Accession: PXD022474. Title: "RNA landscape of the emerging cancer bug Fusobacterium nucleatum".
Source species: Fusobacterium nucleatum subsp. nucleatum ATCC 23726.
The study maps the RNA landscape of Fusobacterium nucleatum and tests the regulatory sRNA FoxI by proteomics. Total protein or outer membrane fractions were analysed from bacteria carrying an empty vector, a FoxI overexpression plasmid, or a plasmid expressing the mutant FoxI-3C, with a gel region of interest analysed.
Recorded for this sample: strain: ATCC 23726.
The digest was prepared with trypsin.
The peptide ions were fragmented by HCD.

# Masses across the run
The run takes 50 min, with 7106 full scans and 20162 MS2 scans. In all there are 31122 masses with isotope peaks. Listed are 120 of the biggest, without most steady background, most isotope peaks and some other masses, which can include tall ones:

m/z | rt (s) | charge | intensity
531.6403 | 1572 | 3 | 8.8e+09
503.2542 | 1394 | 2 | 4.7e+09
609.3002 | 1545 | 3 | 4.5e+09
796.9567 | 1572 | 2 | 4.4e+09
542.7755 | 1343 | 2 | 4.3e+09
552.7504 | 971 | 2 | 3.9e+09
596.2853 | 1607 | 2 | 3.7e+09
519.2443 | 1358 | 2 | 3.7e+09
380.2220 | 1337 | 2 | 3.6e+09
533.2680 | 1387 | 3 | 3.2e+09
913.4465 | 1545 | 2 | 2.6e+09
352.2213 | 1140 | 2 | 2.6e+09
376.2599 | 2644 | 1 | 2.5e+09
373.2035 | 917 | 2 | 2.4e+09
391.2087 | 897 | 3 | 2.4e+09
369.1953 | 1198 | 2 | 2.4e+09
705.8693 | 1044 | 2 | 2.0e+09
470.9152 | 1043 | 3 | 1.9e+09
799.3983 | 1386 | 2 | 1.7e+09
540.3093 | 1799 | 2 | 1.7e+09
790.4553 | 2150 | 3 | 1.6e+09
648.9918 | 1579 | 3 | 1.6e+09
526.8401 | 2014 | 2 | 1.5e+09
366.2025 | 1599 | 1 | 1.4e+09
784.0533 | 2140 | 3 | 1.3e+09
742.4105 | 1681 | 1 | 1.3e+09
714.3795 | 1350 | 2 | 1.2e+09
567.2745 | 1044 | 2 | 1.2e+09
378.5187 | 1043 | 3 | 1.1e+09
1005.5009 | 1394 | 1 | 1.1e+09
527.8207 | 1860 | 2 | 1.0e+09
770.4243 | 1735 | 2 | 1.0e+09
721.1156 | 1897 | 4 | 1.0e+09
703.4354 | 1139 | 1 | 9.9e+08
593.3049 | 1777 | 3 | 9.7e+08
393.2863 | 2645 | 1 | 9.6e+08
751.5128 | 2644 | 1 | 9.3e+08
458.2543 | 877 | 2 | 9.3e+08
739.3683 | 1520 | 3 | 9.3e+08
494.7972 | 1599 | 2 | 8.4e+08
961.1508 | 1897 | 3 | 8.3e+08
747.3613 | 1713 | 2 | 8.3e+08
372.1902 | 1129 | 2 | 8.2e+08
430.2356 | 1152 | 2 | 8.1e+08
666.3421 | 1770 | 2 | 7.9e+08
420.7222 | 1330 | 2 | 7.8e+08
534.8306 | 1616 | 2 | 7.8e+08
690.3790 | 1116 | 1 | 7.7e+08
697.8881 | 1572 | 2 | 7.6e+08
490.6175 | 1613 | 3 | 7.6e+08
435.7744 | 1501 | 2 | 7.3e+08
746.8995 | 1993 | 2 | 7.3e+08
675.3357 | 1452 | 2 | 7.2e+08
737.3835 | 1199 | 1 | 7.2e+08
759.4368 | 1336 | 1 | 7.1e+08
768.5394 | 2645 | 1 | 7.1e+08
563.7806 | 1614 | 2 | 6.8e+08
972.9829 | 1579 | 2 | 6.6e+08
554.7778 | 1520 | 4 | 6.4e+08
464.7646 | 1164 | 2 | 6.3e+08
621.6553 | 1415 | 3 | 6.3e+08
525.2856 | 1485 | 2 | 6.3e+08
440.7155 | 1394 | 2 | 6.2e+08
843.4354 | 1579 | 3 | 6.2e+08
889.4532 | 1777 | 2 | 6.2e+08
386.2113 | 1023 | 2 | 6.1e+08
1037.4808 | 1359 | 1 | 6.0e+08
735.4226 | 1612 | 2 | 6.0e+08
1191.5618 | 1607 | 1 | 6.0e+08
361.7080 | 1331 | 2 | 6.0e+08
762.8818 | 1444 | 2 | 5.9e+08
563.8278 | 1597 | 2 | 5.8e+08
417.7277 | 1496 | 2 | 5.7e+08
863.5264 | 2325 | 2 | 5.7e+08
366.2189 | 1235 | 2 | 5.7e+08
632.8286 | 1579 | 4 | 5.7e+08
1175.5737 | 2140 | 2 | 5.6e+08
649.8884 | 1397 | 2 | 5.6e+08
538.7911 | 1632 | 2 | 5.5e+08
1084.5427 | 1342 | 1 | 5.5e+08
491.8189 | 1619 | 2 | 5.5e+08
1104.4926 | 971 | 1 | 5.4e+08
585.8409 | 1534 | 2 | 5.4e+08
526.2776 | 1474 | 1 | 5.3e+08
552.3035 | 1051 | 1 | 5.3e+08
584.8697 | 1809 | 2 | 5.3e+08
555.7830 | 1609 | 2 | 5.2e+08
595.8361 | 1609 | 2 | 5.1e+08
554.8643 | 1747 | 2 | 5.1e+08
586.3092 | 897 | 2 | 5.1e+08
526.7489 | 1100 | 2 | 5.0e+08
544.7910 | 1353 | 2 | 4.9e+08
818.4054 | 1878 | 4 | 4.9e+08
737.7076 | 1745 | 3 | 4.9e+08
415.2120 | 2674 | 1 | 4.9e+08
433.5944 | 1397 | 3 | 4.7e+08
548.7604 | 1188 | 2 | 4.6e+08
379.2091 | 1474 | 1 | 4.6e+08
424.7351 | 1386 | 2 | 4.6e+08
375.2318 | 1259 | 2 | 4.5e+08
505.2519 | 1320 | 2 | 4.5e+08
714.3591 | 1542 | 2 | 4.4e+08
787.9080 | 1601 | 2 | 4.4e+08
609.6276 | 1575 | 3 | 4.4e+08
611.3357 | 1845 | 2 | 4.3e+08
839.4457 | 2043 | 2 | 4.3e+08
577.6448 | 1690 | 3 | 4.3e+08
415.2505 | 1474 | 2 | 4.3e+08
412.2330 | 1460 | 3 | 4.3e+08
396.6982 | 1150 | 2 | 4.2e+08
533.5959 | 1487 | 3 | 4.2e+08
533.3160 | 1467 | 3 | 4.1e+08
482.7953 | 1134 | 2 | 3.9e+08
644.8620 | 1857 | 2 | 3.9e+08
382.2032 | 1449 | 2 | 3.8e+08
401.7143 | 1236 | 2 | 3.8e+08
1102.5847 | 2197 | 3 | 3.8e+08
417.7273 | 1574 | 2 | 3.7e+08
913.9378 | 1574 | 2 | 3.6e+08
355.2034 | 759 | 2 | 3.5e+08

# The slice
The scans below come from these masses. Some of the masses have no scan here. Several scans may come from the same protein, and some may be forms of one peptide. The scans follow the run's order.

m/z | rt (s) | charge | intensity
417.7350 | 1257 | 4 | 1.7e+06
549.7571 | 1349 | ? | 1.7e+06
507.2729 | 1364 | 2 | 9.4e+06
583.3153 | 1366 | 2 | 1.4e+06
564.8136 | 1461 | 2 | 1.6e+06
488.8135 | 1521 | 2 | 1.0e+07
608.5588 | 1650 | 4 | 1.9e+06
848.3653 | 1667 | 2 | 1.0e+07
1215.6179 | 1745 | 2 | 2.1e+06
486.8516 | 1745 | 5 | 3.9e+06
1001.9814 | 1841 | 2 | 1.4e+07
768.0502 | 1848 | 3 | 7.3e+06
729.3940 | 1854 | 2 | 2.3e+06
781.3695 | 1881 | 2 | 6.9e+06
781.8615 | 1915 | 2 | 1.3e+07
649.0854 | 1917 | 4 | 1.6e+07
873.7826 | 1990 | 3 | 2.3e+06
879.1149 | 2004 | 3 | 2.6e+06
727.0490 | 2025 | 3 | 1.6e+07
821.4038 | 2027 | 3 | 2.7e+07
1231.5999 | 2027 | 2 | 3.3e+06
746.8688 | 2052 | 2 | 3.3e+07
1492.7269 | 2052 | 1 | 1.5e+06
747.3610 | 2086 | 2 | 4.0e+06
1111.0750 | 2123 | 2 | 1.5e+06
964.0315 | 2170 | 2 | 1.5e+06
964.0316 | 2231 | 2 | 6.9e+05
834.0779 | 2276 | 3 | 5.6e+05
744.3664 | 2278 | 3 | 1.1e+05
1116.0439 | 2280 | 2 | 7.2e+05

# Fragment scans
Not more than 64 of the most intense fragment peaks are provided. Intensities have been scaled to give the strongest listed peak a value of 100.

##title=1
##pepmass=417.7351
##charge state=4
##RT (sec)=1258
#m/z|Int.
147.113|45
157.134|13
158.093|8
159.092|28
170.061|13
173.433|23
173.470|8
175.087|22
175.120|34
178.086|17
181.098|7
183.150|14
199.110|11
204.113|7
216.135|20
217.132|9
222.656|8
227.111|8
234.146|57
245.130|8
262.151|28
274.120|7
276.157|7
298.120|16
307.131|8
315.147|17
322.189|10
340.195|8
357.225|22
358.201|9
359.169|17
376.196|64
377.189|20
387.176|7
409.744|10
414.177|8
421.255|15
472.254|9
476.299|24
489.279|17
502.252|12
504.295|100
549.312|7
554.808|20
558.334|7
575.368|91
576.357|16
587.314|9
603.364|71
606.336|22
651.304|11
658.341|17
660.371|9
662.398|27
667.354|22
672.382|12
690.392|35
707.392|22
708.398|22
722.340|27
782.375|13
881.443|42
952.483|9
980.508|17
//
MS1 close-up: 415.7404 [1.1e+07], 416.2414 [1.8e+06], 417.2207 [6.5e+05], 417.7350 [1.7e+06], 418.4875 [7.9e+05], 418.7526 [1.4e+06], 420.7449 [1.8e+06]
Fragment annotation:
y1-NH3	158.09
y1	175.12
y2	262.15
y3-NH3	359.17
y3	376.20
y4-NH3	472.25
y4	489.28
b11++	554.81
Top hit: KVVN[Deamidated]GRPIGADALNSR
Estimated confidence: 70%
Next best: another sequence or form (confidence 30%)
Protein: Oxidoreductase, 2-nitropropane dioxygenase family protein (HMPREF0397_0307, D5RAS2), if the peptide is right

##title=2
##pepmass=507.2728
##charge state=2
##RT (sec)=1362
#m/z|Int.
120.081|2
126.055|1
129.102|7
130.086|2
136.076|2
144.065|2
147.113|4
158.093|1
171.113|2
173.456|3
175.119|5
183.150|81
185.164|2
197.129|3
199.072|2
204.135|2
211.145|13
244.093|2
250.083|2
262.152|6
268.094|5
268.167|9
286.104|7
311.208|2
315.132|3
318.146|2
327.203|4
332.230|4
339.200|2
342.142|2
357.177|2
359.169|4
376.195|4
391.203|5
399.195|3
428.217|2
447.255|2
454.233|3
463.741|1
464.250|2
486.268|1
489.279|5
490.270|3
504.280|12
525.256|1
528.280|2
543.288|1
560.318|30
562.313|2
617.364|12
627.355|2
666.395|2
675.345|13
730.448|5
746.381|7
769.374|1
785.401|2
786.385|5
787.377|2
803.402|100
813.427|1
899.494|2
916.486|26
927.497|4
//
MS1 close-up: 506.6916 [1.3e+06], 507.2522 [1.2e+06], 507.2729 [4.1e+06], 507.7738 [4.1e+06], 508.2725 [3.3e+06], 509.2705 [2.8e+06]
Fragment annotation:
y1-NH3	158.09
internal IG	171.11
y1	175.12
a2	183.15
b2	211.15
internal GAD	244.09
y2	262.15
b3	268.17
a4	311.21
internal GADA	315.13
b4	339.20
internal IGAD	357.18
y3-NH3	359.17
y3	376.20
b5	454.23
y4	489.28
y5-NH3	543.29
y5	560.32
y6	675.35
y7	746.38
y8	803.40
y9	916.49
Top hit: PIGADALNSR
Estimated confidence: 99%
Next best: none
Protein: Oxidoreductase, 2-nitropropane dioxygenase family protein (HMPREF0397_0307, D5RAS2)

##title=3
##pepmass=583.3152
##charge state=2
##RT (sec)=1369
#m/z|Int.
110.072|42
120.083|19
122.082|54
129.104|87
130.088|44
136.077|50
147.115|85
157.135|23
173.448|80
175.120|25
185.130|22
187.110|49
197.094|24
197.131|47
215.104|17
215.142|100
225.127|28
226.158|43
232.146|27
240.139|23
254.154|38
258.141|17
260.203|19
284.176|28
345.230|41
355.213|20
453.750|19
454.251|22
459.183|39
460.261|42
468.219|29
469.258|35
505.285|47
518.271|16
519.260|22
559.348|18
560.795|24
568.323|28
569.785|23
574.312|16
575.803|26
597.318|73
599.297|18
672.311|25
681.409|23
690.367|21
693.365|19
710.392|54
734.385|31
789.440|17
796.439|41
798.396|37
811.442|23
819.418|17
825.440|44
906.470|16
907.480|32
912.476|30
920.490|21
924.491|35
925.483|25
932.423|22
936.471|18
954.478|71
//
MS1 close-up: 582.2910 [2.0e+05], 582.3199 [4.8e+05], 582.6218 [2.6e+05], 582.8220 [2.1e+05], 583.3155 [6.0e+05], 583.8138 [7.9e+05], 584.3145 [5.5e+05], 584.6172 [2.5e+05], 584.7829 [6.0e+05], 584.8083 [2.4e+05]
Fragment annotation:
immonium H	110.07
y1-H2O	129.10
y1-NH3	130.09
y1	147.12
a2	226.16
b2	254.15
y2	260.20
y5	559.35
p-H2O++	574.31
y7	811.44
Top hit: [Delta:H(2)C(2)]-NLTHDTPTIK
Estimated confidence: 35%
Next best: another sequence or form (confidence 65%)
Protein: Oxidoreductase, 2-nitropropane dioxygenase family protein (HMPREF0397_0307, D5RAS2), if the peptide is right

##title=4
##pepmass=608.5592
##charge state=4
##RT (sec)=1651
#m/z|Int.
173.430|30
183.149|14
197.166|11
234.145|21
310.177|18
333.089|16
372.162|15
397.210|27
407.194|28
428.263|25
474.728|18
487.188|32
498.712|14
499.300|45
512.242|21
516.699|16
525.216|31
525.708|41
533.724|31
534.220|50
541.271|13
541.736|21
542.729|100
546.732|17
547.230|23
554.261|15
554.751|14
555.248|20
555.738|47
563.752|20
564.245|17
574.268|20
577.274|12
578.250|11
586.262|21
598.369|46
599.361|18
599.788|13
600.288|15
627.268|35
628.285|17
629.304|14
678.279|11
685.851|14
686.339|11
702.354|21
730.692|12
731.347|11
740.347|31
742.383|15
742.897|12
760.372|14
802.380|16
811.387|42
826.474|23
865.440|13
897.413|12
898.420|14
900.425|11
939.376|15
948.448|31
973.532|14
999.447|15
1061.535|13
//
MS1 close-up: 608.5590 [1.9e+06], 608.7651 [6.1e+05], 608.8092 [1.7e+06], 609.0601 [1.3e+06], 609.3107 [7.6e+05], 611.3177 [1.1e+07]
Fragment annotation:
y2	234.15
internal C[Carbamidomethyl]GD	333.09
y3	397.21
y8++	474.73
y4	512.24
b5	574.27
y5	627.27
b11++	629.30
b12++	685.85
b6	702.35
y19+++	730.69
y6	740.35
b13++	742.38
y13++	760.37
y7	811.39
y15++	865.44
y8	948.45
y9	1061.54
Top hit: KIC[Carbamidomethyl]GDKPLAC[Carbamidomethyl]NILHALN[Deamidated]DYSK
Estimated confidence: 50%
Next best: KIC[Carbamidomethyl]GDKPLAC[Carbamidomethyl]NILHAIN[Deamidated]DYSK (confidence 50%)
Protein: Oxidoreductase, 2-nitropropane dioxygenase family protein (HMPREF0397_0307, D5RAS2)

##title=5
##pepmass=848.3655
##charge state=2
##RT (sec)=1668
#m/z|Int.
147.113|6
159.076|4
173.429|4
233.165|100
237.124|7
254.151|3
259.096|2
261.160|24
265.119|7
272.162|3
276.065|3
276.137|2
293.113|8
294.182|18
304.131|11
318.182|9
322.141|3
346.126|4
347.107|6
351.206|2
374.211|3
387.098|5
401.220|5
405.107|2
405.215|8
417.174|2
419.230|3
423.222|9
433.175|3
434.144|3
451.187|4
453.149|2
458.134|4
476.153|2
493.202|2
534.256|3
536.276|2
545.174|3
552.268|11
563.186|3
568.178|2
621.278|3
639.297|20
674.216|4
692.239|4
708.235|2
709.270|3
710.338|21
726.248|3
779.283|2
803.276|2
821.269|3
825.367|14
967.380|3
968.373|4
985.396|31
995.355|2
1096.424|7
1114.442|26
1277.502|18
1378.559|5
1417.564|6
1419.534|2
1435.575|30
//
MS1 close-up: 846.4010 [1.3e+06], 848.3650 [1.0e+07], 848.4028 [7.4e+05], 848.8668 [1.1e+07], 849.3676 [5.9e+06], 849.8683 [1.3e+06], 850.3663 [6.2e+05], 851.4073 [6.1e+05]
Fragment annotation:
y1	147.11
internal GT	159.08
a2	233.17
internal TY-CO	237.12
internal IGT-H2O	254.15
b2	261.16
internal TY	265.12
internal IGT	272.16
internal C[Carbamidomethyl]D	276.07
internal YE	293.11
y2	294.18
internal GTY-H2O	304.13
b3	318.18
internal GTY	322.14
internal SEE	346.13
internal EC[Carbamidomethyl]D-H2O	387.10
b4-H2O	401.22
internal EC[Carbamidomethyl]D	405.11
y3-H2O	405.22
b4	419.23
y3	423.22
internal GTYE	451.19
internal YEC[Carbamidomethyl]	453.15
y8++	493.20
y4-H2O	534.26
y4	552.27
y5	639.30
y6	710.34
y7	825.37
y8-H2O	967.38
y8	985.40
y9-H2O	1096.42
y9	1114.44
y10	1277.50
y11	1378.56
y12-H2O	1417.56
y12	1435.58
Top hit: FIGTYEC[Carbamidomethyl]DASEEFK
Estimated confidence: 99%
Next best: none
Protein: Oxidoreductase, 2-nitropropane dioxygenase family protein (HMPREF0397_0307, D5RAS2)

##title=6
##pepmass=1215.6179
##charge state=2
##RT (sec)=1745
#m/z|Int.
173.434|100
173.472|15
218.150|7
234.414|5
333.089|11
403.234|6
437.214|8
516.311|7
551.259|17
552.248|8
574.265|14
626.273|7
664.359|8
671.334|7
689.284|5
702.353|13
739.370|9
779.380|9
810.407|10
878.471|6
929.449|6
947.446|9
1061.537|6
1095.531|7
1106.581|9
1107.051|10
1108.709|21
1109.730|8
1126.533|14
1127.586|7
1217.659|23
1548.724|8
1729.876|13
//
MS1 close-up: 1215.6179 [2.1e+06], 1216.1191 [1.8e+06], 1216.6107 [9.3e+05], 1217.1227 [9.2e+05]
Fragment annotation:
b5	574.27
y5	626.27
b6	702.35
y6	739.37
y7	810.41
y8-H2O	929.45
y8	947.45
b10-NH3	1126.53
Top hit: KIC[Carbamidomethyl]GDKPLAC[Carbamidomethyl]NILHALNDYSK
Estimated confidence: 45%
Next best: KIC[Carbamidomethyl]GDKPLAC[Carbamidomethyl]NILHAINDYSK (confidence 45%)
Protein: Oxidoreductase, 2-nitropropane dioxygenase family protein (HMPREF0397_0307, D5RAS2)

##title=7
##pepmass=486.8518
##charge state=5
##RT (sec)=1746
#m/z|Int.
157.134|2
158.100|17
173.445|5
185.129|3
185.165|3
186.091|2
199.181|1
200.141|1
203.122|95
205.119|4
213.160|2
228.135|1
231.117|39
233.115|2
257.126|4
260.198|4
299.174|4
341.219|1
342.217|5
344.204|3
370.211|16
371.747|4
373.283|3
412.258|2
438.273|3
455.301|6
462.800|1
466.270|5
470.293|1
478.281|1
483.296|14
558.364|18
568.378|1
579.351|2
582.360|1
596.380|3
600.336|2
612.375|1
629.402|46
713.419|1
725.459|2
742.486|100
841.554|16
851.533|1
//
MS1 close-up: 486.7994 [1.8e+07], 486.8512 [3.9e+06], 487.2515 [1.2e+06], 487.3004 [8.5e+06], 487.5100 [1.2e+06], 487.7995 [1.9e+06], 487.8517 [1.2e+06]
Fragment annotation: no assignments
Top hit: KIC[Carbamidomethyl]GDKPLAC[Carbamidomethyl]NILHALNDYSK
Estimated confidence: 30%
Next best: KIC[Carbamidomethyl]GDKPLAC[Carbamidomethyl]NILHAINDYSK (confidence 30%); another sequence or form (confidence 40%)
Protein: Oxidoreductase, 2-nitropropane dioxygenase family protein (HMPREF0397_0307, D5RAS2), if the peptide is right
Another precursor seems to contribute: MVIAANIIK (2+, m/z 486.80): b2 231.12, y2 260.20, y3 373.28, y5 558.36, y6 629.40, y7 742.49, y8 841.55

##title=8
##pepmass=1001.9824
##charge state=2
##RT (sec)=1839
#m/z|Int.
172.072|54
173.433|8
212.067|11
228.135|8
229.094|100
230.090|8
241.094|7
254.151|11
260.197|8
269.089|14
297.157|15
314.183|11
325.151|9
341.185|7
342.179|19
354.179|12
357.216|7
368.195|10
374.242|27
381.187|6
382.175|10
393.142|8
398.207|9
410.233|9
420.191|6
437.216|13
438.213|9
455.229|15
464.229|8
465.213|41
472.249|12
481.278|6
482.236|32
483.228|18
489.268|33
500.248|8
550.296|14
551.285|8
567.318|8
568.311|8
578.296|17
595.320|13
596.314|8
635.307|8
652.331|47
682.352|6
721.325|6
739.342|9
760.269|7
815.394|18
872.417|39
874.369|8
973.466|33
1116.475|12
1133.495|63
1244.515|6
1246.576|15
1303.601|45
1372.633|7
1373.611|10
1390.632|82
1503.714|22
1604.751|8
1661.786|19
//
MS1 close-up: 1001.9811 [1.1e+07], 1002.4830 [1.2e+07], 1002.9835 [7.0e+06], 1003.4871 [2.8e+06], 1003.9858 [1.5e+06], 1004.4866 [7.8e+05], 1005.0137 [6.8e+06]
Fragment annotation:
b2	172.07
b3-NH3	212.07
internal NL	228.14
b3	229.09
y2	260.20
a4	314.18
b4-NH3	325.15
b4	342.18
y3-NH3	357.22
y3	374.24
b5-H2O	381.19
b5-NH3	382.18
internal YDN	393.14
a6	472.25
b6-H2O	482.24
y4	489.27
b6	500.25
b7-H2O	595.32
y5-NH3	635.31
y5	652.33
b8-H2O	682.35
y6	815.39
y7	872.42
y8	973.47
y9-NH3	1116.48
y9	1133.50
y10	1246.58
y11	1303.60
y12-H2O	1372.63
y12-NH3	1373.61
y12	1390.63
y13	1503.71
y14	1604.75
y15	1661.79
Top hit: NGGLGTISGIC[Carbamidomethyl]TGYYDNLK
Estimated confidence: 99%
Next best: none
Protein: Oxidoreductase, 2-nitropropane dioxygenase family protein (HMPREF0397_0307, D5RAS2)

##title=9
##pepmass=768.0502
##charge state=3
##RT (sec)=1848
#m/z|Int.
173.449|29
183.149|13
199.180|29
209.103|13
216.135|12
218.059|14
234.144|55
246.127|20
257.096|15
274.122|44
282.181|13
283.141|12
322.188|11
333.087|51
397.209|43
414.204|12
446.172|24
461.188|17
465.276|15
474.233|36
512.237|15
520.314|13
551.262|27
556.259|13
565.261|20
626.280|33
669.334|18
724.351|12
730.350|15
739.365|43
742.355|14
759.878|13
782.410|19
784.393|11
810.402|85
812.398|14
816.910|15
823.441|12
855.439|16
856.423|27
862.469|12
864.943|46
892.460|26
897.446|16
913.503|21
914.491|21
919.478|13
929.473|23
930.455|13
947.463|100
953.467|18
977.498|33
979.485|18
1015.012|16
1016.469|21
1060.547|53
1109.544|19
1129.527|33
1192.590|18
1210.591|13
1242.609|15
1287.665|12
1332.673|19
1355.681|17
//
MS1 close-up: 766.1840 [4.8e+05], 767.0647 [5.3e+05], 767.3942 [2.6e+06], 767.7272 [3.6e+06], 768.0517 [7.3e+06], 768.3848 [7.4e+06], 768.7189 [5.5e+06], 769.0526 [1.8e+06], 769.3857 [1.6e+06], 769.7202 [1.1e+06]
Fragment annotation:
internal HA	209.10
y2-H2O	216.14
internal C[Carbamidomethyl]G	218.06
y2	234.14
a2	246.13
b2	274.12
internal PLA	282.18
internal LHA	322.19
internal C[Carbamidomethyl]GD	333.09
y3	397.21
b4	446.17
y8++	474.23
y4	512.24
b5-H2O	556.26
b10++	565.26
y5	626.28
b12-H2O++	669.33
y12++	724.35
y6	739.37
y13++	759.88
b7	784.39
y7	810.40
b8	855.44
y15-NH3++	856.42
y15++	864.94
y8	947.46
b17++	953.47
y17-H2O++	977.50
y18++	1015.01
y9	1060.55
b10	1129.53
b11	1242.61
y11	1287.67
b12	1355.68
Top hit: IC[Carbamidomethyl]GDKPLAC[Carbamidomethyl]NILHALNDYSK
Estimated confidence: 50%
Next best: IC[Carbamidomethyl]GDKPLAC[Carbamidomethyl]NILHAINDYSK (confidence 50%)
Protein: Oxidoreductase, 2-nitropropane dioxygenase family protein (HMPREF0397_0307, D5RAS2)

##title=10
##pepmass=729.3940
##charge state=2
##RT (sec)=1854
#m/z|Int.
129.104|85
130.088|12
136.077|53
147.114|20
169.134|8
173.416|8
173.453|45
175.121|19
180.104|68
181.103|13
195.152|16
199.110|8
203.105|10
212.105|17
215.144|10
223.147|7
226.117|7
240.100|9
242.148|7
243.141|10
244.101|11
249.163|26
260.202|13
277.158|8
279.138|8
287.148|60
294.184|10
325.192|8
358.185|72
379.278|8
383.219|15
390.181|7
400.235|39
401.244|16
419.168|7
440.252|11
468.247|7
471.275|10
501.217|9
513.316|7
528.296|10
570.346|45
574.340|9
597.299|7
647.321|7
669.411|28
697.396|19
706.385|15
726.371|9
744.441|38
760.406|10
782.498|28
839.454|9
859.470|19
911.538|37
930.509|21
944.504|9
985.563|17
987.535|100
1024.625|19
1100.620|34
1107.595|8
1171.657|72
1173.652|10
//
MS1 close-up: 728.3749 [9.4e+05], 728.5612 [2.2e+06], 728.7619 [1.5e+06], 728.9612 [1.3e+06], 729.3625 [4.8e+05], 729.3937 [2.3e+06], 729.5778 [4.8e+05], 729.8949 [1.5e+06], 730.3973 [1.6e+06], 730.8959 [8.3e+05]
Fragment annotation:
y1	175.12
b2-CH4SO	223.15
b2	287.15
b3-CH4SO	294.18
b3	358.19
b4	471.28
b5	528.30
y5	574.34
y7	744.44
y8	859.47
y9	930.51
y10	987.54
y11	1100.62
b11-H2O	1107.60
y12	1171.66
Top hit: [Delta:H(2)C(2)]-IM[Oxidation]ALGADAVQLGTR
Estimated confidence: 85%
Next best: another sequence or form (confidence 15%)
Protein: Oxidoreductase, 2-nitropropane dioxygenase family protein (HMPREF0397_0307, D5RAS2)

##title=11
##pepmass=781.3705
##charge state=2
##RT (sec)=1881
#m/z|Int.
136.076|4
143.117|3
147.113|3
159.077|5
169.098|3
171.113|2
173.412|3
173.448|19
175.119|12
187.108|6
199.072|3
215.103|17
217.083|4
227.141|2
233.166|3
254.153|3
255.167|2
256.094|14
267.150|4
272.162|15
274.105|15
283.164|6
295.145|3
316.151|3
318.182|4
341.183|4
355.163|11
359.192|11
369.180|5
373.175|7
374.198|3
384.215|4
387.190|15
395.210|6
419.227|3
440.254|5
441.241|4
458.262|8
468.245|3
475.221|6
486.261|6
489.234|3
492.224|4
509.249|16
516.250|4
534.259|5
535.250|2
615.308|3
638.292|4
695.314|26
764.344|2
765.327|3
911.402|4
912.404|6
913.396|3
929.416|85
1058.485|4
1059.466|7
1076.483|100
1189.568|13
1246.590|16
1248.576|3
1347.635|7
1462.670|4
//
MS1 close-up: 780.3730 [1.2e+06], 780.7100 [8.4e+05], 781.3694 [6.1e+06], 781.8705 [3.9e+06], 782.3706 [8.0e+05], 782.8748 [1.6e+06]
Fragment annotation:
immonium Y	136.08
internal GL-CO	143.12
internal TG	159.08
internal GL	171.11
y1	175.12
a2	187.11
internal DT-H2O	199.07
b2	215.10
internal DT	217.08
internal TGL-H2O	254.15
internal DTG-H2O	256.09
internal FF-CO	267.15
internal TGL	272.16
internal DTG	274.11
internal FF	295.15
b3	316.15
internal GLF	318.18
b4-H2O	355.16
b4	373.18
internal DTGL	387.19
y3	395.21
a5	458.26
b5-H2O	468.25
b5	486.26
y4-NH3	492.22
y4	509.25
b6-H2O	615.31
y5	638.29
y6	695.31
y7-H2O	764.34
y7-NH3	765.33
y8-H2O	911.40
y8	929.42
y9-H2O	1058.49
y9-NH3	1059.47
y9	1076.48
y10	1189.57
y11	1246.59
y12	1347.64
y13	1462.67
Top hit: VDTGLFFSGENGYR
Estimated confidence: 99%
Next best: none
Protein: Oxidoreductase, 2-nitropropane dioxygenase family protein (HMPREF0397_0307, D5RAS2)

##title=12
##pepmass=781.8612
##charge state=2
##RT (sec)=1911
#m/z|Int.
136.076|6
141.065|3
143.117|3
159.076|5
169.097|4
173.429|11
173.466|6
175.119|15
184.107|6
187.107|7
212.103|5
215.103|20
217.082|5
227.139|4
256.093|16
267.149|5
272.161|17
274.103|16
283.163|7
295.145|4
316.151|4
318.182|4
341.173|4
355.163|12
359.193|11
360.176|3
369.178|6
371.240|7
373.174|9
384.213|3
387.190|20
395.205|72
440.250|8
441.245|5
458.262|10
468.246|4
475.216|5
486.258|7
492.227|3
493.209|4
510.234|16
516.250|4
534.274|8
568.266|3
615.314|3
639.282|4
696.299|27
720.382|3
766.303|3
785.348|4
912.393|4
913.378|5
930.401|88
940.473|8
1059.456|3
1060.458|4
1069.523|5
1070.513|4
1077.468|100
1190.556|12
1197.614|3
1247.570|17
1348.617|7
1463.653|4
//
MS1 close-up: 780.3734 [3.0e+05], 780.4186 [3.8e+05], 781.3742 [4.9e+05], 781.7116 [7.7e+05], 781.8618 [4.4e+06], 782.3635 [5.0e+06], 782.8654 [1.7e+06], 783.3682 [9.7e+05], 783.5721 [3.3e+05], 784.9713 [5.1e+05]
Relative to scan 11, the neutral mass is about 0.98 Da heavier. Recurring here: that scan's b2, b3, b4, b5, y1 and y3. Shifted by that mass: scan 11's y4 to 510.23, y5 to 639.28, y6 to 696.30, y8 to 930.40, y9 to 1077.47.
Fragment annotation:
immonium Y	136.08
internal TG-H2O	141.07
internal TG	159.08
y1	175.12
a2	187.11
b2	215.10
internal DT	217.08
internal DTG-H2O	256.09
internal FF-CO	267.15
internal TGL	272.16
internal DTG	274.10
internal FF	295.15
b3	316.15
internal GLF	318.18
b4-H2O	355.16
b4	373.17
internal DTGL	387.19
y3	395.21
a5	458.26
b5-H2O	468.25
b5	486.26
y4-NH3	493.21
y4	510.23
b6-H2O	615.31
y5	639.28
y6	696.30
y7-NH3	766.30
y8-H2O	912.39
y8-NH3	913.38
y8	930.40
y9-H2O	1059.46
y9-H2O isotope	1060.46
y9	1077.47
y10	1190.56
y11	1247.57
y12	1348.62
y13	1463.65
Top hit: VDTGLFFSGEN[Deamidated]GYR
Estimated confidence: 99%
Next best: none
Protein: Oxidoreductase, 2-nitropropane dioxygenase family protein (HMPREF0397_0307, D5RAS2)

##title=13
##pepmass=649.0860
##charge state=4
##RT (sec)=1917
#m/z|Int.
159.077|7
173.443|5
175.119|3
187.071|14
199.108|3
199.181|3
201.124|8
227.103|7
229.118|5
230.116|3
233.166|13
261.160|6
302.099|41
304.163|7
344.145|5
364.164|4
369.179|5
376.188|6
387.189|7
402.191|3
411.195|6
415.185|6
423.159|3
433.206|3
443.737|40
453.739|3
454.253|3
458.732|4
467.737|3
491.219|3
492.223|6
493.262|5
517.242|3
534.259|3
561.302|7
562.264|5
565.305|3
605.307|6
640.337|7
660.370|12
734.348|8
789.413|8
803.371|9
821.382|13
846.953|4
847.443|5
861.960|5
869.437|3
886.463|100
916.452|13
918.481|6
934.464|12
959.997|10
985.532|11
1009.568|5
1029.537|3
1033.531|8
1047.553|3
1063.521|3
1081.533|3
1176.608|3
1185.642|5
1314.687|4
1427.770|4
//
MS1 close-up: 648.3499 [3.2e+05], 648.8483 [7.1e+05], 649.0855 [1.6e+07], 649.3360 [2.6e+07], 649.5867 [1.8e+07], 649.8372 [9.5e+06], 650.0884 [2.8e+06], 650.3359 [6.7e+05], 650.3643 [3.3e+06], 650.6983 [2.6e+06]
Fragment annotation:
a2	159.08
y1	175.12
b2	187.07
internal PE-CO	199.11
internal SI	201.12
internal PE	227.10
internal DL	229.12
internal LF-CO	233.17
internal LF	261.16
b3	302.10
y2	304.16
internal DDL	344.15
internal PEH	364.16
internal DLF	376.19
a4	387.19
b4	415.19
y3	433.21
y7++	443.74
internal DDLF	491.22
internal PEHQ	492.22
y4	561.30
internal PEHQL	605.31
y16+++	640.34
y5	660.37
internal PEHQLE	734.35
y6	789.41
y14++	846.95
y7-NH3	869.44
y7	886.46
y16++	960.00
y8	985.53
y10	1185.64
y11	1314.69
y12	1427.77
Top hit: ADDLFIPEHQLESIVPEVKEER
Estimated confidence: 50%
Next best: ADDLFLPEHQLESIVPEVKEER (confidence 50%)
Protein: Oxidoreductase, 2-nitropropane dioxygenase family protein (HMPREF0397_0307, D5RAS2)

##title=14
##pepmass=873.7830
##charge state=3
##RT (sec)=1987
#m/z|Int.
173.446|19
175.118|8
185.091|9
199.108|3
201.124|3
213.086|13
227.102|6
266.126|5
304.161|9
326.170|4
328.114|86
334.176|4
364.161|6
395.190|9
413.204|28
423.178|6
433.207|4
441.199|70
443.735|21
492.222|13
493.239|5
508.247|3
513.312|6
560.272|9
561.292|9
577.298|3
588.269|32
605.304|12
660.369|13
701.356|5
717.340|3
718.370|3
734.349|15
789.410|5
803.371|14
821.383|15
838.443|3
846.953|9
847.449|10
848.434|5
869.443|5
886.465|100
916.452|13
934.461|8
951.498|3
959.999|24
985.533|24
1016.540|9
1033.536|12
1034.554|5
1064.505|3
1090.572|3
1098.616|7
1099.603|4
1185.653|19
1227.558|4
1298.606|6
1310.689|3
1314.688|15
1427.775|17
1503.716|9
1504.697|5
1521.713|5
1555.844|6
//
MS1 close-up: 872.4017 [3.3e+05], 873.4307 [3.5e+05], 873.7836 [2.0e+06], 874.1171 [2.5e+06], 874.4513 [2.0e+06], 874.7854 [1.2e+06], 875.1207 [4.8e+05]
Fragment annotation:
y1	175.12
a2	185.09
internal PE-CO	199.11
internal SI	201.12
b2	213.09
internal PE	227.10
internal HQ	266.13
y2	304.16
internal VPE	326.17
b3	328.11
internal PEH	364.16
a4	413.20
y3	433.21
b4	441.20
y7++	443.74
internal PEHQ	492.22
a5	560.27
b5	588.27
internal PEHQL	605.30
y5	660.37
b6	701.36
internal PEHQLE	734.35
y6	789.41
y14-NH3++	838.44
y14++	846.95
y14++ isotope	847.45
y7-NH3	869.44
y7	886.47
y16++	960.00
y8	985.53
y17++	1016.54
b9	1064.51
y9	1098.62
y10	1185.65
y11	1314.69
y12	1427.78
b13-H2O	1503.72
b13-NH3	1504.70
b13	1521.71
y13	1555.84
Top hit: [Delta:H(2)C(2)]-ADDLFIPEHQLESIVPEVKEER
Estimated confidence: 45%
Next best: [Delta:H(2)C(2)]-ADDLFLPEHQLESIVPEVKEER (confidence 45%)
Protein: Oxidoreductase, 2-nitropropane dioxygenase family protein (HMPREF0397_0307, D5RAS2)

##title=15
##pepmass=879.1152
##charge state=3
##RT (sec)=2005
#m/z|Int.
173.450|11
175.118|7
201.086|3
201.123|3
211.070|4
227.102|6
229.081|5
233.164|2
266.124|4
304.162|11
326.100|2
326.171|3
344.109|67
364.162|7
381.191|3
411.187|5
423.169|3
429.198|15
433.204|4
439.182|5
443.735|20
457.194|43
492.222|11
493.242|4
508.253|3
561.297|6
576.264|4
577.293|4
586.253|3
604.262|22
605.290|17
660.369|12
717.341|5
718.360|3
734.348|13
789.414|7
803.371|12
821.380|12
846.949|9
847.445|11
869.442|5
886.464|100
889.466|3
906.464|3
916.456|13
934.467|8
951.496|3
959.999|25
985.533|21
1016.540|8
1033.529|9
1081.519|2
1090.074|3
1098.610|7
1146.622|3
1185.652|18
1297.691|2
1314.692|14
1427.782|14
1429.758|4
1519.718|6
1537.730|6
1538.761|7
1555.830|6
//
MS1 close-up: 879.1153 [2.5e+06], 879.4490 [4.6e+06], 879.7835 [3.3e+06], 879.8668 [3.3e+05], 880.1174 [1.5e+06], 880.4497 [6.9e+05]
Fragment annotation:
y1	175.12
a2	201.09
internal SI	201.12
b2-H2O	211.07
internal PE	227.10
b2	229.08
internal HQ	266.12
y2	304.16
b3-H2O	326.10
internal VPE	326.17
b3	344.11
internal PEH	364.16
a4	429.20
y3	433.20
b4-H2O	439.18
y7++	443.74
b4	457.19
internal PEHQ	492.22
internal EHQL	508.25
y4	561.30
a5	576.26
b5-H2O	586.25
b5	604.26
y5	660.37
b6	717.34
internal PEHQLE	734.35
y6	789.41
y14++	846.95
y14++ isotope	847.45
y7-NH3	869.44
y7	886.46
y16++	960.00
y8	985.53
y17++	1016.54
y18++	1090.07
y9	1098.61
y19++	1146.62
y10	1185.65
y11	1314.69
y12	1427.78
b13-H2O	1519.72
b13	1537.73
y13	1555.83
Top hit: [Acetyl]-ADDLFIPEHQLESIVPEVKEER
Estimated confidence: 45%
Next best: [Acetyl]-ADDLFLPEHQLESIVPEVKEER (confidence 45%)
Protein: Oxidoreductase, 2-nitropropane dioxygenase family protein (HMPREF0397_0307, D5RAS2)

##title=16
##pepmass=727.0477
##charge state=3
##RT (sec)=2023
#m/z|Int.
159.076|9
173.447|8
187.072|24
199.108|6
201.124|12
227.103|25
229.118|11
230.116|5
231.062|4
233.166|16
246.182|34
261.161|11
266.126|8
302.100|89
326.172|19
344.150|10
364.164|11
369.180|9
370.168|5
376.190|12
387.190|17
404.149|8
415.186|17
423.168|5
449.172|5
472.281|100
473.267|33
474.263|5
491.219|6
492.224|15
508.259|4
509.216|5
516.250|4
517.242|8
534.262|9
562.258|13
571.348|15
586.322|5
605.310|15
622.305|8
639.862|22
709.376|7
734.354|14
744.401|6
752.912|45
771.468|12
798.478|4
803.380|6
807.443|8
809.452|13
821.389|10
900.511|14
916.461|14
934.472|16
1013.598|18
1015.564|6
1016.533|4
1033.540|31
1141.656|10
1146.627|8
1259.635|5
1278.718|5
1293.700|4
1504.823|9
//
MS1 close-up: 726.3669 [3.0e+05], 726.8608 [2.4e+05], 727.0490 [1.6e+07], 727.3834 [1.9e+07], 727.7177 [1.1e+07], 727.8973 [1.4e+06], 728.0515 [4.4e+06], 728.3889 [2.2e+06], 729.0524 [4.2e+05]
Fragment annotation:
a2	159.08
b2	187.07
internal PE-CO	199.11
internal SI	201.12
internal PE	227.10
internal DL	229.12
internal DD	231.06
internal LF-CO	233.17
y2	246.18
internal LF	261.16
internal HQ	266.13
b3	302.10
internal VPE	326.17
internal DDL	344.15
internal PEH	364.16
internal DLF	376.19
a4	387.19
b4	415.19
y4	472.28
internal DDLF	491.22
internal PEHQ	492.22
internal EHQL	508.26
a5	534.26
b5	562.26
y5	571.35
internal PEHQL	605.31
y11++	639.86
internal PEHQLE	734.35
y13-NH3++	744.40
y13++	752.91
y7	771.47
y14++	809.45
y8	900.51
y9	1013.60
y10	1141.66
y11	1278.72
y13	1504.82
Top hit: ADDLFIPEHQLESIVPEVK
Estimated confidence: 50%
Next best: ADDLFLPEHQLESIVPEVK (confidence 50%)
Protein: Oxidoreductase, 2-nitropropane dioxygenase family protein (HMPREF0397_0307, D5RAS2)

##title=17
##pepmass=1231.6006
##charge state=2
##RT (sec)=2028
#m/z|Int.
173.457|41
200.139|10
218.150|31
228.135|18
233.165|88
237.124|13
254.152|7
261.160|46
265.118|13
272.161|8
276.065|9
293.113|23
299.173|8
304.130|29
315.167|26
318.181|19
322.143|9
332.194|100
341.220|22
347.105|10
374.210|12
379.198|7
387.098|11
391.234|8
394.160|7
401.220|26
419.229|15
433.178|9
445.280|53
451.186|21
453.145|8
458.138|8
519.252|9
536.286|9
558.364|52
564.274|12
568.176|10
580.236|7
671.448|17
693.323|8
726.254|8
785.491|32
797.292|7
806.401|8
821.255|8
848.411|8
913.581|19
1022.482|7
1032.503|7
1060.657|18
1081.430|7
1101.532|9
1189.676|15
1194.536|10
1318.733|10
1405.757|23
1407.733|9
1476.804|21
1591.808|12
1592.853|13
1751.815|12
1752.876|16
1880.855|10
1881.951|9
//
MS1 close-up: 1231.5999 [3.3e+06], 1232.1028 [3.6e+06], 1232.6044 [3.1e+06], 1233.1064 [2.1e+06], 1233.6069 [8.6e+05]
Against scan 5, the neutral mass is about 766.47 Da heavier. The peaks in common include that scan's b2, b3 and b4. Moved by the same mass: that scan's y1 to 913.58 (y8 here), y2 to 1060.66 (y9 here), y3 to 1189.68 (y10 here), y4 to 1318.73 (y11 here), y5 to 1405.76 (y12 here).
Fragment annotation:
y2-H2O	200.14
y2	218.15
internal NI	228.14
a2	233.17
internal TY-CO	237.12
internal IGT-H2O	254.15
b2	261.16
internal TY	265.12
internal IGT	272.16
internal C[Carbamidomethyl]D	276.07
internal YE	293.11
internal INA	299.17
y3-NH3	315.17
b3	318.18
y3	332.19
internal NIL	341.22
internal C[Carbamidomethyl]DA	347.11
a4	391.23
internal TYE	394.16
b4-H2O	401.22
b4	419.23
y4	445.28
internal GTYE	451.19
internal YEC[Carbamidomethyl]	453.15
y5	558.36
b5-H2O	564.27
y6	671.45
b6-H2O	693.32
y7	785.49
y8	913.58
y17++	1022.48
y9	1060.66
y19++	1101.53
y10	1189.68
y11	1318.73
y12	1405.76
y13	1476.80
y14	1591.81
Top hit: FIGTYEC[Carbamidomethyl]DASEEFKNILINAK
Estimated confidence: 99%
Next best: none
Protein: Oxidoreductase, 2-nitropropane dioxygenase family protein (HMPREF0397_0307, D5RAS2)

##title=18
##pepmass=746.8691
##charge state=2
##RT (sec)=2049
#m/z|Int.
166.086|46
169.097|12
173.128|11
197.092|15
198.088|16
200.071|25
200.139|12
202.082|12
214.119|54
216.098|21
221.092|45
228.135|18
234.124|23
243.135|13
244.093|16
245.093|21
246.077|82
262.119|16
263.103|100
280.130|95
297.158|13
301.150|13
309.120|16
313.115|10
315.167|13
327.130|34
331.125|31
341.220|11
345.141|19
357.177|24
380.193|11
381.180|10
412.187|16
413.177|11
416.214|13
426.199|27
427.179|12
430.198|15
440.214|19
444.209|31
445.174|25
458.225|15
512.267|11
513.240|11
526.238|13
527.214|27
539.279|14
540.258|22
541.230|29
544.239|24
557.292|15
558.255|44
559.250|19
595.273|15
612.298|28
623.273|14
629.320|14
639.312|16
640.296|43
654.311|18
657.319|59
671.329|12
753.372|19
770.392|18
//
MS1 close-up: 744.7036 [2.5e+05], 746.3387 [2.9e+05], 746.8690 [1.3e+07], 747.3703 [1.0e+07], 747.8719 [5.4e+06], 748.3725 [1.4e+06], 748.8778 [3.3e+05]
Fragment annotation:
y1	166.09
b2-NH3	197.09
b2	214.12
y2-H2O	262.12
y2-NH3	263.10
y2	280.13
internal NTV-H2O	297.16
b3	301.15
internal NSE-H2O	313.12
internal NTV	315.17
internal ENT-H2O	327.13
internal NSE	331.13
internal NII	341.22
internal ENT	345.14
internal ENI	357.18
b4-H2O	412.19
b4	430.20
internal SENI	444.21
internal IENT	458.23
b5-NH3	527.21
b5	544.24
b6-H2O	639.31
b6-NH3	640.30
b6	657.32
b7-NH3	753.37
b7	770.39
Top hit: VNSENIIENTVNF
Estimated confidence: 99%
Next best: none
Protein: Oxidoreductase, 2-nitropropane dioxygenase family protein (HMPREF0397_0307, D5RAS2)

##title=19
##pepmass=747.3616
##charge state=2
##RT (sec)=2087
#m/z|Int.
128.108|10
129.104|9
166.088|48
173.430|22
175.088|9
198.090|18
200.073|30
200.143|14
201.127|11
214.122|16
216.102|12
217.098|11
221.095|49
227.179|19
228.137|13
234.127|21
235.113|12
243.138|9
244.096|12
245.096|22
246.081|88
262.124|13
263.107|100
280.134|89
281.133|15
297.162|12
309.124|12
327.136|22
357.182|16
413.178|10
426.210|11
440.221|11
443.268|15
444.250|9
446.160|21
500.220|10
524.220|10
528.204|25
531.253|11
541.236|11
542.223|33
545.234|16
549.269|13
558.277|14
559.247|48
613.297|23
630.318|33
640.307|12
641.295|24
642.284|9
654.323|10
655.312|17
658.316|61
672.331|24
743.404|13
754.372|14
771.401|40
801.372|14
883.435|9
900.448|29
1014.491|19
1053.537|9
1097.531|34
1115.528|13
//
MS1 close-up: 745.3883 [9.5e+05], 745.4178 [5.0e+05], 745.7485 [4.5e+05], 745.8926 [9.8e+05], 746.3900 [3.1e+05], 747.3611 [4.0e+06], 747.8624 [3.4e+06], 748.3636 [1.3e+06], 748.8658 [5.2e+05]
Fragment annotation:
y1	166.09
y2-H2O	262.12
y2-NH3	263.11
y2	280.13
internal ENI	357.18
b4-H2O	413.18
internal N[Deamidated]SEN	446.16
b5-NH3	528.20
b5	545.23
a6	630.32
b6-H2O	640.31
b6-NH3	641.30
b6	658.32
a7	743.40
b7-NH3	754.37
b7	771.40
b8	900.45
b9	1014.49
b10-H2O	1097.53
b10	1115.53
Top hit: VN[Deamidated]SENIIENTVNF
Estimated confidence: 45%
Next best: VNSEN[Deamidated]IIENTVNF (confidence 35%); another sequence or form (confidence 20%)
Protein: Oxidoreductase, 2-nitropropane dioxygenase family protein (HMPREF0397_0307, D5RAS2), if the peptide is right

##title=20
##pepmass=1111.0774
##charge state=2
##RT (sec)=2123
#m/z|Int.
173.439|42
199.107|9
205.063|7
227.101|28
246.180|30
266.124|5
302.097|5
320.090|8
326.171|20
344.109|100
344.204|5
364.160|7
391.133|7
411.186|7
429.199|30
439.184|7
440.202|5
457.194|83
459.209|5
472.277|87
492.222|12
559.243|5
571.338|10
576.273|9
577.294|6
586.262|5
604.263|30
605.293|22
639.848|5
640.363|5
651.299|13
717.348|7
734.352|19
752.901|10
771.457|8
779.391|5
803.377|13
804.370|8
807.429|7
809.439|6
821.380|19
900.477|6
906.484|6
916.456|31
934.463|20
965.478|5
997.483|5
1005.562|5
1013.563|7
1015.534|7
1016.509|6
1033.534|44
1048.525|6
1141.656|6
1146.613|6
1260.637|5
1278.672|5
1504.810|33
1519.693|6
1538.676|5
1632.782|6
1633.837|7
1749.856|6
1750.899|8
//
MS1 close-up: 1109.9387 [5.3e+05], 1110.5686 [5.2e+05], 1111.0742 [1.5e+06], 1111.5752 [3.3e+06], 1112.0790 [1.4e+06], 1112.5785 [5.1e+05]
Fragment annotation:
internal PE-CO	199.11
internal PE	227.10
y2	246.18
internal HQ	266.12
internal VPE	326.17
b3	344.11
internal PEH	364.16
a4	429.20
b4-H2O	439.18
b4	457.19
y4	472.28
internal PEHQ	492.22
y5	571.34
b5-H2O	586.26
b5	604.26
y11++	639.85
b6	717.35
y13++	752.90
y7	771.46
y14++	809.44
y10	1141.66
y13	1504.81
b13-H2O	1519.69
b14-H2O	1632.78
b15	1749.86
Top hit: [Acetyl]-ADDLFIPEHQLESIVPEVK
Estimated confidence: 45%
Next best: [Acetyl]-ADDLFLPEHQLESIVPEVK (confidence 45%); another sequence or form (confidence 10%)
Protein: Oxidoreductase, 2-nitropropane dioxygenase family protein (HMPREF0397_0307, D5RAS2)

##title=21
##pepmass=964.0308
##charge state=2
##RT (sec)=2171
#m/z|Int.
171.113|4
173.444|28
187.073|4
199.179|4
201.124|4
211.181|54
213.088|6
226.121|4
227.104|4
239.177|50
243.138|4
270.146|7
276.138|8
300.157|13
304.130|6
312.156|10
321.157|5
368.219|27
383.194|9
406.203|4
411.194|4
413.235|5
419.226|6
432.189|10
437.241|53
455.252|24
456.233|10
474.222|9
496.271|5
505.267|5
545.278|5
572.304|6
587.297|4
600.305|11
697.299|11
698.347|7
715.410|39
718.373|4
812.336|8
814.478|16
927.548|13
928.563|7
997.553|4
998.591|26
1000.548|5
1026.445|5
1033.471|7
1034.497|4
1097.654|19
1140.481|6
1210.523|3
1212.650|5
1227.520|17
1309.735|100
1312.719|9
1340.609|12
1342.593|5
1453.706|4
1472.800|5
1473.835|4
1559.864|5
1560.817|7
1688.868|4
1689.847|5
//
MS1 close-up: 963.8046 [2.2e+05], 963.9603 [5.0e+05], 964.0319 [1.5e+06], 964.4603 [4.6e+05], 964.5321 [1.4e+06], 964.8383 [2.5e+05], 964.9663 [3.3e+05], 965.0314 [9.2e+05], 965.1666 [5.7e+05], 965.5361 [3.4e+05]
Fragment annotation:
internal VA	171.11
a2	211.18
internal PD	213.09
b2	239.18
internal PDV	312.16
b3	368.22
internal PDVA	383.19
y4	406.20
b4-H2O	437.24
b4	455.25
y5	505.27
b5-H2O	600.31
y7	715.41
y8	814.48
y9	927.55
y10	998.59
y11	1097.65
b11	1212.65
y13	1309.74
y14	1472.80
y15	1559.86
y16	1688.87
Top hit: [Delta:H(2)C(2)]-LVESYPDVAIVPIVSSGR
Estimated confidence: 90%
Next best: none
Protein: Oxidoreductase, 2-nitropropane dioxygenase family protein (HMPREF0397_0307, D5RAS2)

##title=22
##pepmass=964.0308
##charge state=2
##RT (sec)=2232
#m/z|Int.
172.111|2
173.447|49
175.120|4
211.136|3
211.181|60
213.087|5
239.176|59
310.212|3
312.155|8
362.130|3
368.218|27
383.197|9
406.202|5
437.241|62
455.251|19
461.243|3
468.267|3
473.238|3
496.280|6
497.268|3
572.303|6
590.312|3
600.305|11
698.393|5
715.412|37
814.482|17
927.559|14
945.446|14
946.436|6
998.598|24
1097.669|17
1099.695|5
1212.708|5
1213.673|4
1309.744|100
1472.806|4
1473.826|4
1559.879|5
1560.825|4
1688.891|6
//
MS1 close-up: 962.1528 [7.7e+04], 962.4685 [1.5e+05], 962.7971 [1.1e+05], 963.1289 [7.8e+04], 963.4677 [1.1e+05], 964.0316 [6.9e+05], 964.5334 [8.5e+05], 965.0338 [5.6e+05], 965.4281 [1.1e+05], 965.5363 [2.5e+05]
Same precursor as scan 21. Recurring here: that scan's y7, y8, y9, y10, y11, y13, y14 and y16.
Fragment annotation:
y1	175.12
a2	211.18
internal PD	213.09
b2	239.18
internal IVP	310.21
internal PDV	312.16
b3	368.22
y4	406.20
b4-H2O	437.24
b4	455.25
internal PDVAI	496.28
b5-H2O	600.31
y7-NH3	698.39
y7	715.41
y8	814.48
y9	927.56
y10	998.60
y11	1097.67
y12	1212.71
y13	1309.74
y14	1472.81
y16	1688.89
Top hit: [Delta:H(2)C(2)]-LVESYPDVAIVPIVSSGR
Estimated confidence: 90%
Next best: none
Protein: Oxidoreductase, 2-nitropropane dioxygenase family protein (HMPREF0397_0307, D5RAS2)

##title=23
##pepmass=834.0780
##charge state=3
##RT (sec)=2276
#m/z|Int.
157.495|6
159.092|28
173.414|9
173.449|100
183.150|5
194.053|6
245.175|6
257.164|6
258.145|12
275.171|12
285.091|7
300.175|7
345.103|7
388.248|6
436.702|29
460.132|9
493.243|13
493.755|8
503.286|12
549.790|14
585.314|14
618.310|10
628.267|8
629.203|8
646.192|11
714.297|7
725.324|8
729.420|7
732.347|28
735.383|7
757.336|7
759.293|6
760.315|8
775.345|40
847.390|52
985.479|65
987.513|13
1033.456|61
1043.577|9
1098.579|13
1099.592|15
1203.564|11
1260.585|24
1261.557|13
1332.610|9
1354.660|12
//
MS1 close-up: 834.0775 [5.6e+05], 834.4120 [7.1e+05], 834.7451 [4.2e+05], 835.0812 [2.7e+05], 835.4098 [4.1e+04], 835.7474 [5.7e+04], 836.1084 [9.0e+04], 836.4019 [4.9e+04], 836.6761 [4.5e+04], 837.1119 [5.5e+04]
Fragment annotation:
immonium W	159.09
y2-NH3	258.15
y2	275.17
internal DND	345.10
y3	388.25
b7++	436.70
internal DNDD	460.13
b8++	493.24
y4	503.29
b9++	549.79
b10++	585.31
y5	618.31
b5	628.27
y6	732.35
b6-H2O	757.34
b6	775.35
y7	847.39
b8	985.48
y8	1033.46
b9	1098.58
b9 isotope	1099.59
y10	1203.56
y11	1260.59
b13	1354.66
Top hit: [Delta:H(2)C(2)]-DKWGDFPIIAAGGIWDNDDIQK
Estimated confidence: 80%
Next best: another sequence or form (confidence 20%)
Protein: Oxidoreductase, 2-nitropropane dioxygenase family protein (HMPREF0397_0307, D5RAS2), if the peptide is right

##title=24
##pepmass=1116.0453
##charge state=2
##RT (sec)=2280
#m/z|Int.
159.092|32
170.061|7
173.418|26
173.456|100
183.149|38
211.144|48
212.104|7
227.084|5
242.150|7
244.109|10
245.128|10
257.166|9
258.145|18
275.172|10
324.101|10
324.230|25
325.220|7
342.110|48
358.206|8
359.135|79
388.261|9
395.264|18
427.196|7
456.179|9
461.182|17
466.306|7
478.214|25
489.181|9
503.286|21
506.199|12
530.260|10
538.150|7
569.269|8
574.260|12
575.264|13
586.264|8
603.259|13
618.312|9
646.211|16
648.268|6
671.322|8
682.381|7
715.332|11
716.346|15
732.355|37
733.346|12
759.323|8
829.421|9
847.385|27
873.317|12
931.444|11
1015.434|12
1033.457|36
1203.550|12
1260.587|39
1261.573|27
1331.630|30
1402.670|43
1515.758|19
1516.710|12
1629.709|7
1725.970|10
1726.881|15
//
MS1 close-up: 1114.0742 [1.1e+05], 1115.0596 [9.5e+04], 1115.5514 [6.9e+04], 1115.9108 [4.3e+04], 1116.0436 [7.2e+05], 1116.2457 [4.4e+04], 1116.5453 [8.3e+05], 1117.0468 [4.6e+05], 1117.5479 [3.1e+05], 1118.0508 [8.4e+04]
Fragment annotation:
immonium W	159.09
internal PI-CO	183.15
internal PI	211.14
internal IQ	242.15
b2	244.11
internal FP	245.13
y2-NH3	258.15
y2	275.17
internal PII	324.23
b3	359.14
y3	388.26
internal PIIA	395.26
internal PIIAA	466.31
a4	478.21
y4	503.29
b4	506.20
a5	575.26
b5	603.26
y5	618.31
y6-NH3	715.33
b6	716.35
y6	732.36
b7	829.42
y7	847.39
y8-H2O	1015.43
y8	1033.46
y10	1203.55
y11	1260.59
y12	1331.63
y13	1402.67
y14	1515.76
Top hit: WGDFPIIAAGGIWDNDDIQK
Estimated confidence: 99%
Next best: none
Protein: Oxidoreductase, 2-nitropropane dioxygenase family protein (HMPREF0397_0307, D5RAS2)

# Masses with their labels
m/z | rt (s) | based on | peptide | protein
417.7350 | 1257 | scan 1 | KVVN[Deamidated]GRPIGADALNSR (uncertain) | Oxidoreductase, 2-nitropropane dioxygenase family protein (D5RAS2), if the peptide is right
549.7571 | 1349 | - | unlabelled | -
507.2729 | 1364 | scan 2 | PIGADALNSR | Oxidoreductase, 2-nitropropane dioxygenase family protein (D5RAS2)
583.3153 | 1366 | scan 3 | [Delta:H(2)C(2)]-NLTHDTPTIK (only a guess) | Oxidoreductase, 2-nitropropane dioxygenase family protein (D5RAS2), if the peptide is right
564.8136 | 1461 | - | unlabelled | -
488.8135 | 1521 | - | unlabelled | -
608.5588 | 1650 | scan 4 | KIC[Carbamidomethyl]GDKPLAC[Carbamidomethyl]NILHALN[Deamidated]DYSK (I or L uncertain) | Oxidoreductase, 2-nitropropane dioxygenase family protein (D5RAS2)
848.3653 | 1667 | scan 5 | FIGTYEC[Carbamidomethyl]DASEEFK | Oxidoreductase, 2-nitropropane dioxygenase family protein (D5RAS2)
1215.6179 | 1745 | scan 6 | KIC[Carbamidomethyl]GDKPLAC[Carbamidomethyl]NILHALNDYSK (I or L uncertain) | Oxidoreductase, 2-nitropropane dioxygenase family protein (D5RAS2)
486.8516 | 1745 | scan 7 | KIC[Carbamidomethyl]GDKPLAC[Carbamidomethyl]NILHALNDYSK (only a guess) | Oxidoreductase, 2-nitropropane dioxygenase family protein (D5RAS2), if the peptide is right
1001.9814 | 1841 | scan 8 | NGGLGTISGIC[Carbamidomethyl]TGYYDNLK | Oxidoreductase, 2-nitropropane dioxygenase family protein (D5RAS2)
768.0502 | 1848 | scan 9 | IC[Carbamidomethyl]GDKPLAC[Carbamidomethyl]NILHALNDYSK (I or L uncertain) | Oxidoreductase, 2-nitropropane dioxygenase family protein (D5RAS2)
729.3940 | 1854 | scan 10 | [Delta:H(2)C(2)]-IM[Oxidation]ALGADAVQLGTR | Oxidoreductase, 2-nitropropane dioxygenase family protein (D5RAS2)
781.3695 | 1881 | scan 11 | VDTGLFFSGENGYR | Oxidoreductase, 2-nitropropane dioxygenase family protein (D5RAS2)
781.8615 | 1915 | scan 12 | VDTGLFFSGEN[Deamidated]GYR | Oxidoreductase, 2-nitropropane dioxygenase family protein (D5RAS2)
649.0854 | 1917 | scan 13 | ADDLFIPEHQLESIVPEVKEER (I or L uncertain) | Oxidoreductase, 2-nitropropane dioxygenase family protein (D5RAS2)
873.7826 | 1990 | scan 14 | [Delta:H(2)C(2)]-ADDLFIPEHQLESIVPEVKEER (I or L uncertain) | Oxidoreductase, 2-nitropropane dioxygenase family protein (D5RAS2)
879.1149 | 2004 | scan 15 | [Acetyl]-ADDLFIPEHQLESIVPEVKEER (I or L uncertain) | Oxidoreductase, 2-nitropropane dioxygenase family protein (D5RAS2)
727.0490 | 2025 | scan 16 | ADDLFIPEHQLESIVPEVK (I or L uncertain) | Oxidoreductase, 2-nitropropane dioxygenase family protein (D5RAS2)
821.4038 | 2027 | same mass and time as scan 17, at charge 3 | FIGTYEC[Carbamidomethyl]DASEEFKNILINAK | Oxidoreductase, 2-nitropropane dioxygenase family protein (D5RAS2)
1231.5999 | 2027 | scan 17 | FIGTYEC[Carbamidomethyl]DASEEFKNILINAK | Oxidoreductase, 2-nitropropane dioxygenase family protein (D5RAS2)
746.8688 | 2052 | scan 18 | VNSENIIENTVNF | Oxidoreductase, 2-nitropropane dioxygenase family protein (D5RAS2)
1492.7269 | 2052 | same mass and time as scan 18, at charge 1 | VNSENIIENTVNF | Oxidoreductase, 2-nitropropane dioxygenase family protein (D5RAS2)
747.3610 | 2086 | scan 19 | VN[Deamidated]SENIIENTVNF (only a guess) | Oxidoreductase, 2-nitropropane dioxygenase family protein (D5RAS2), if the peptide is right
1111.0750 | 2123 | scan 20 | [Acetyl]-ADDLFIPEHQLESIVPEVK (I or L uncertain) | Oxidoreductase, 2-nitropropane dioxygenase family protein (D5RAS2)
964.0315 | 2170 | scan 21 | [Delta:H(2)C(2)]-LVESYPDVAIVPIVSSGR | Oxidoreductase, 2-nitropropane dioxygenase family protein (D5RAS2)
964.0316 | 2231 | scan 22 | [Delta:H(2)C(2)]-LVESYPDVAIVPIVSSGR | Oxidoreductase, 2-nitropropane dioxygenase family protein (D5RAS2)
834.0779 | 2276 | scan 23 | [Delta:H(2)C(2)]-DKWGDFPIIAAGGIWDNDDIQK (uncertain) | Oxidoreductase, 2-nitropropane dioxygenase family protein (D5RAS2), if the peptide is right
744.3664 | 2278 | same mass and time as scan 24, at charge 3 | WGDFPIIAAGGIWDNDDIQK | Oxidoreductase, 2-nitropropane dioxygenase family protein (D5RAS2)
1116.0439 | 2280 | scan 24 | WGDFPIIAAGGIWDNDDIQK | Oxidoreductase, 2-nitropropane dioxygenase family protein (D5RAS2)

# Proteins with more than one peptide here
- Scans 2, 4, 5, 6, 8, 9, 10, 11, 12, 13, 14, 15, 16, 17, 18, 20, 21, 22 and 24: 13 peptides of Oxidoreductase, 2-nitropropane dioxygenase family protein (HMPREF0397_0307, D5RAS2). These scans cover residues 39-57, 67-76, 88-108, 134-151, 185-206, 209-263, 331-344 and 370-382 of its 382 residues. Scans 1, 3, 7, 19 and 23 may belong here too.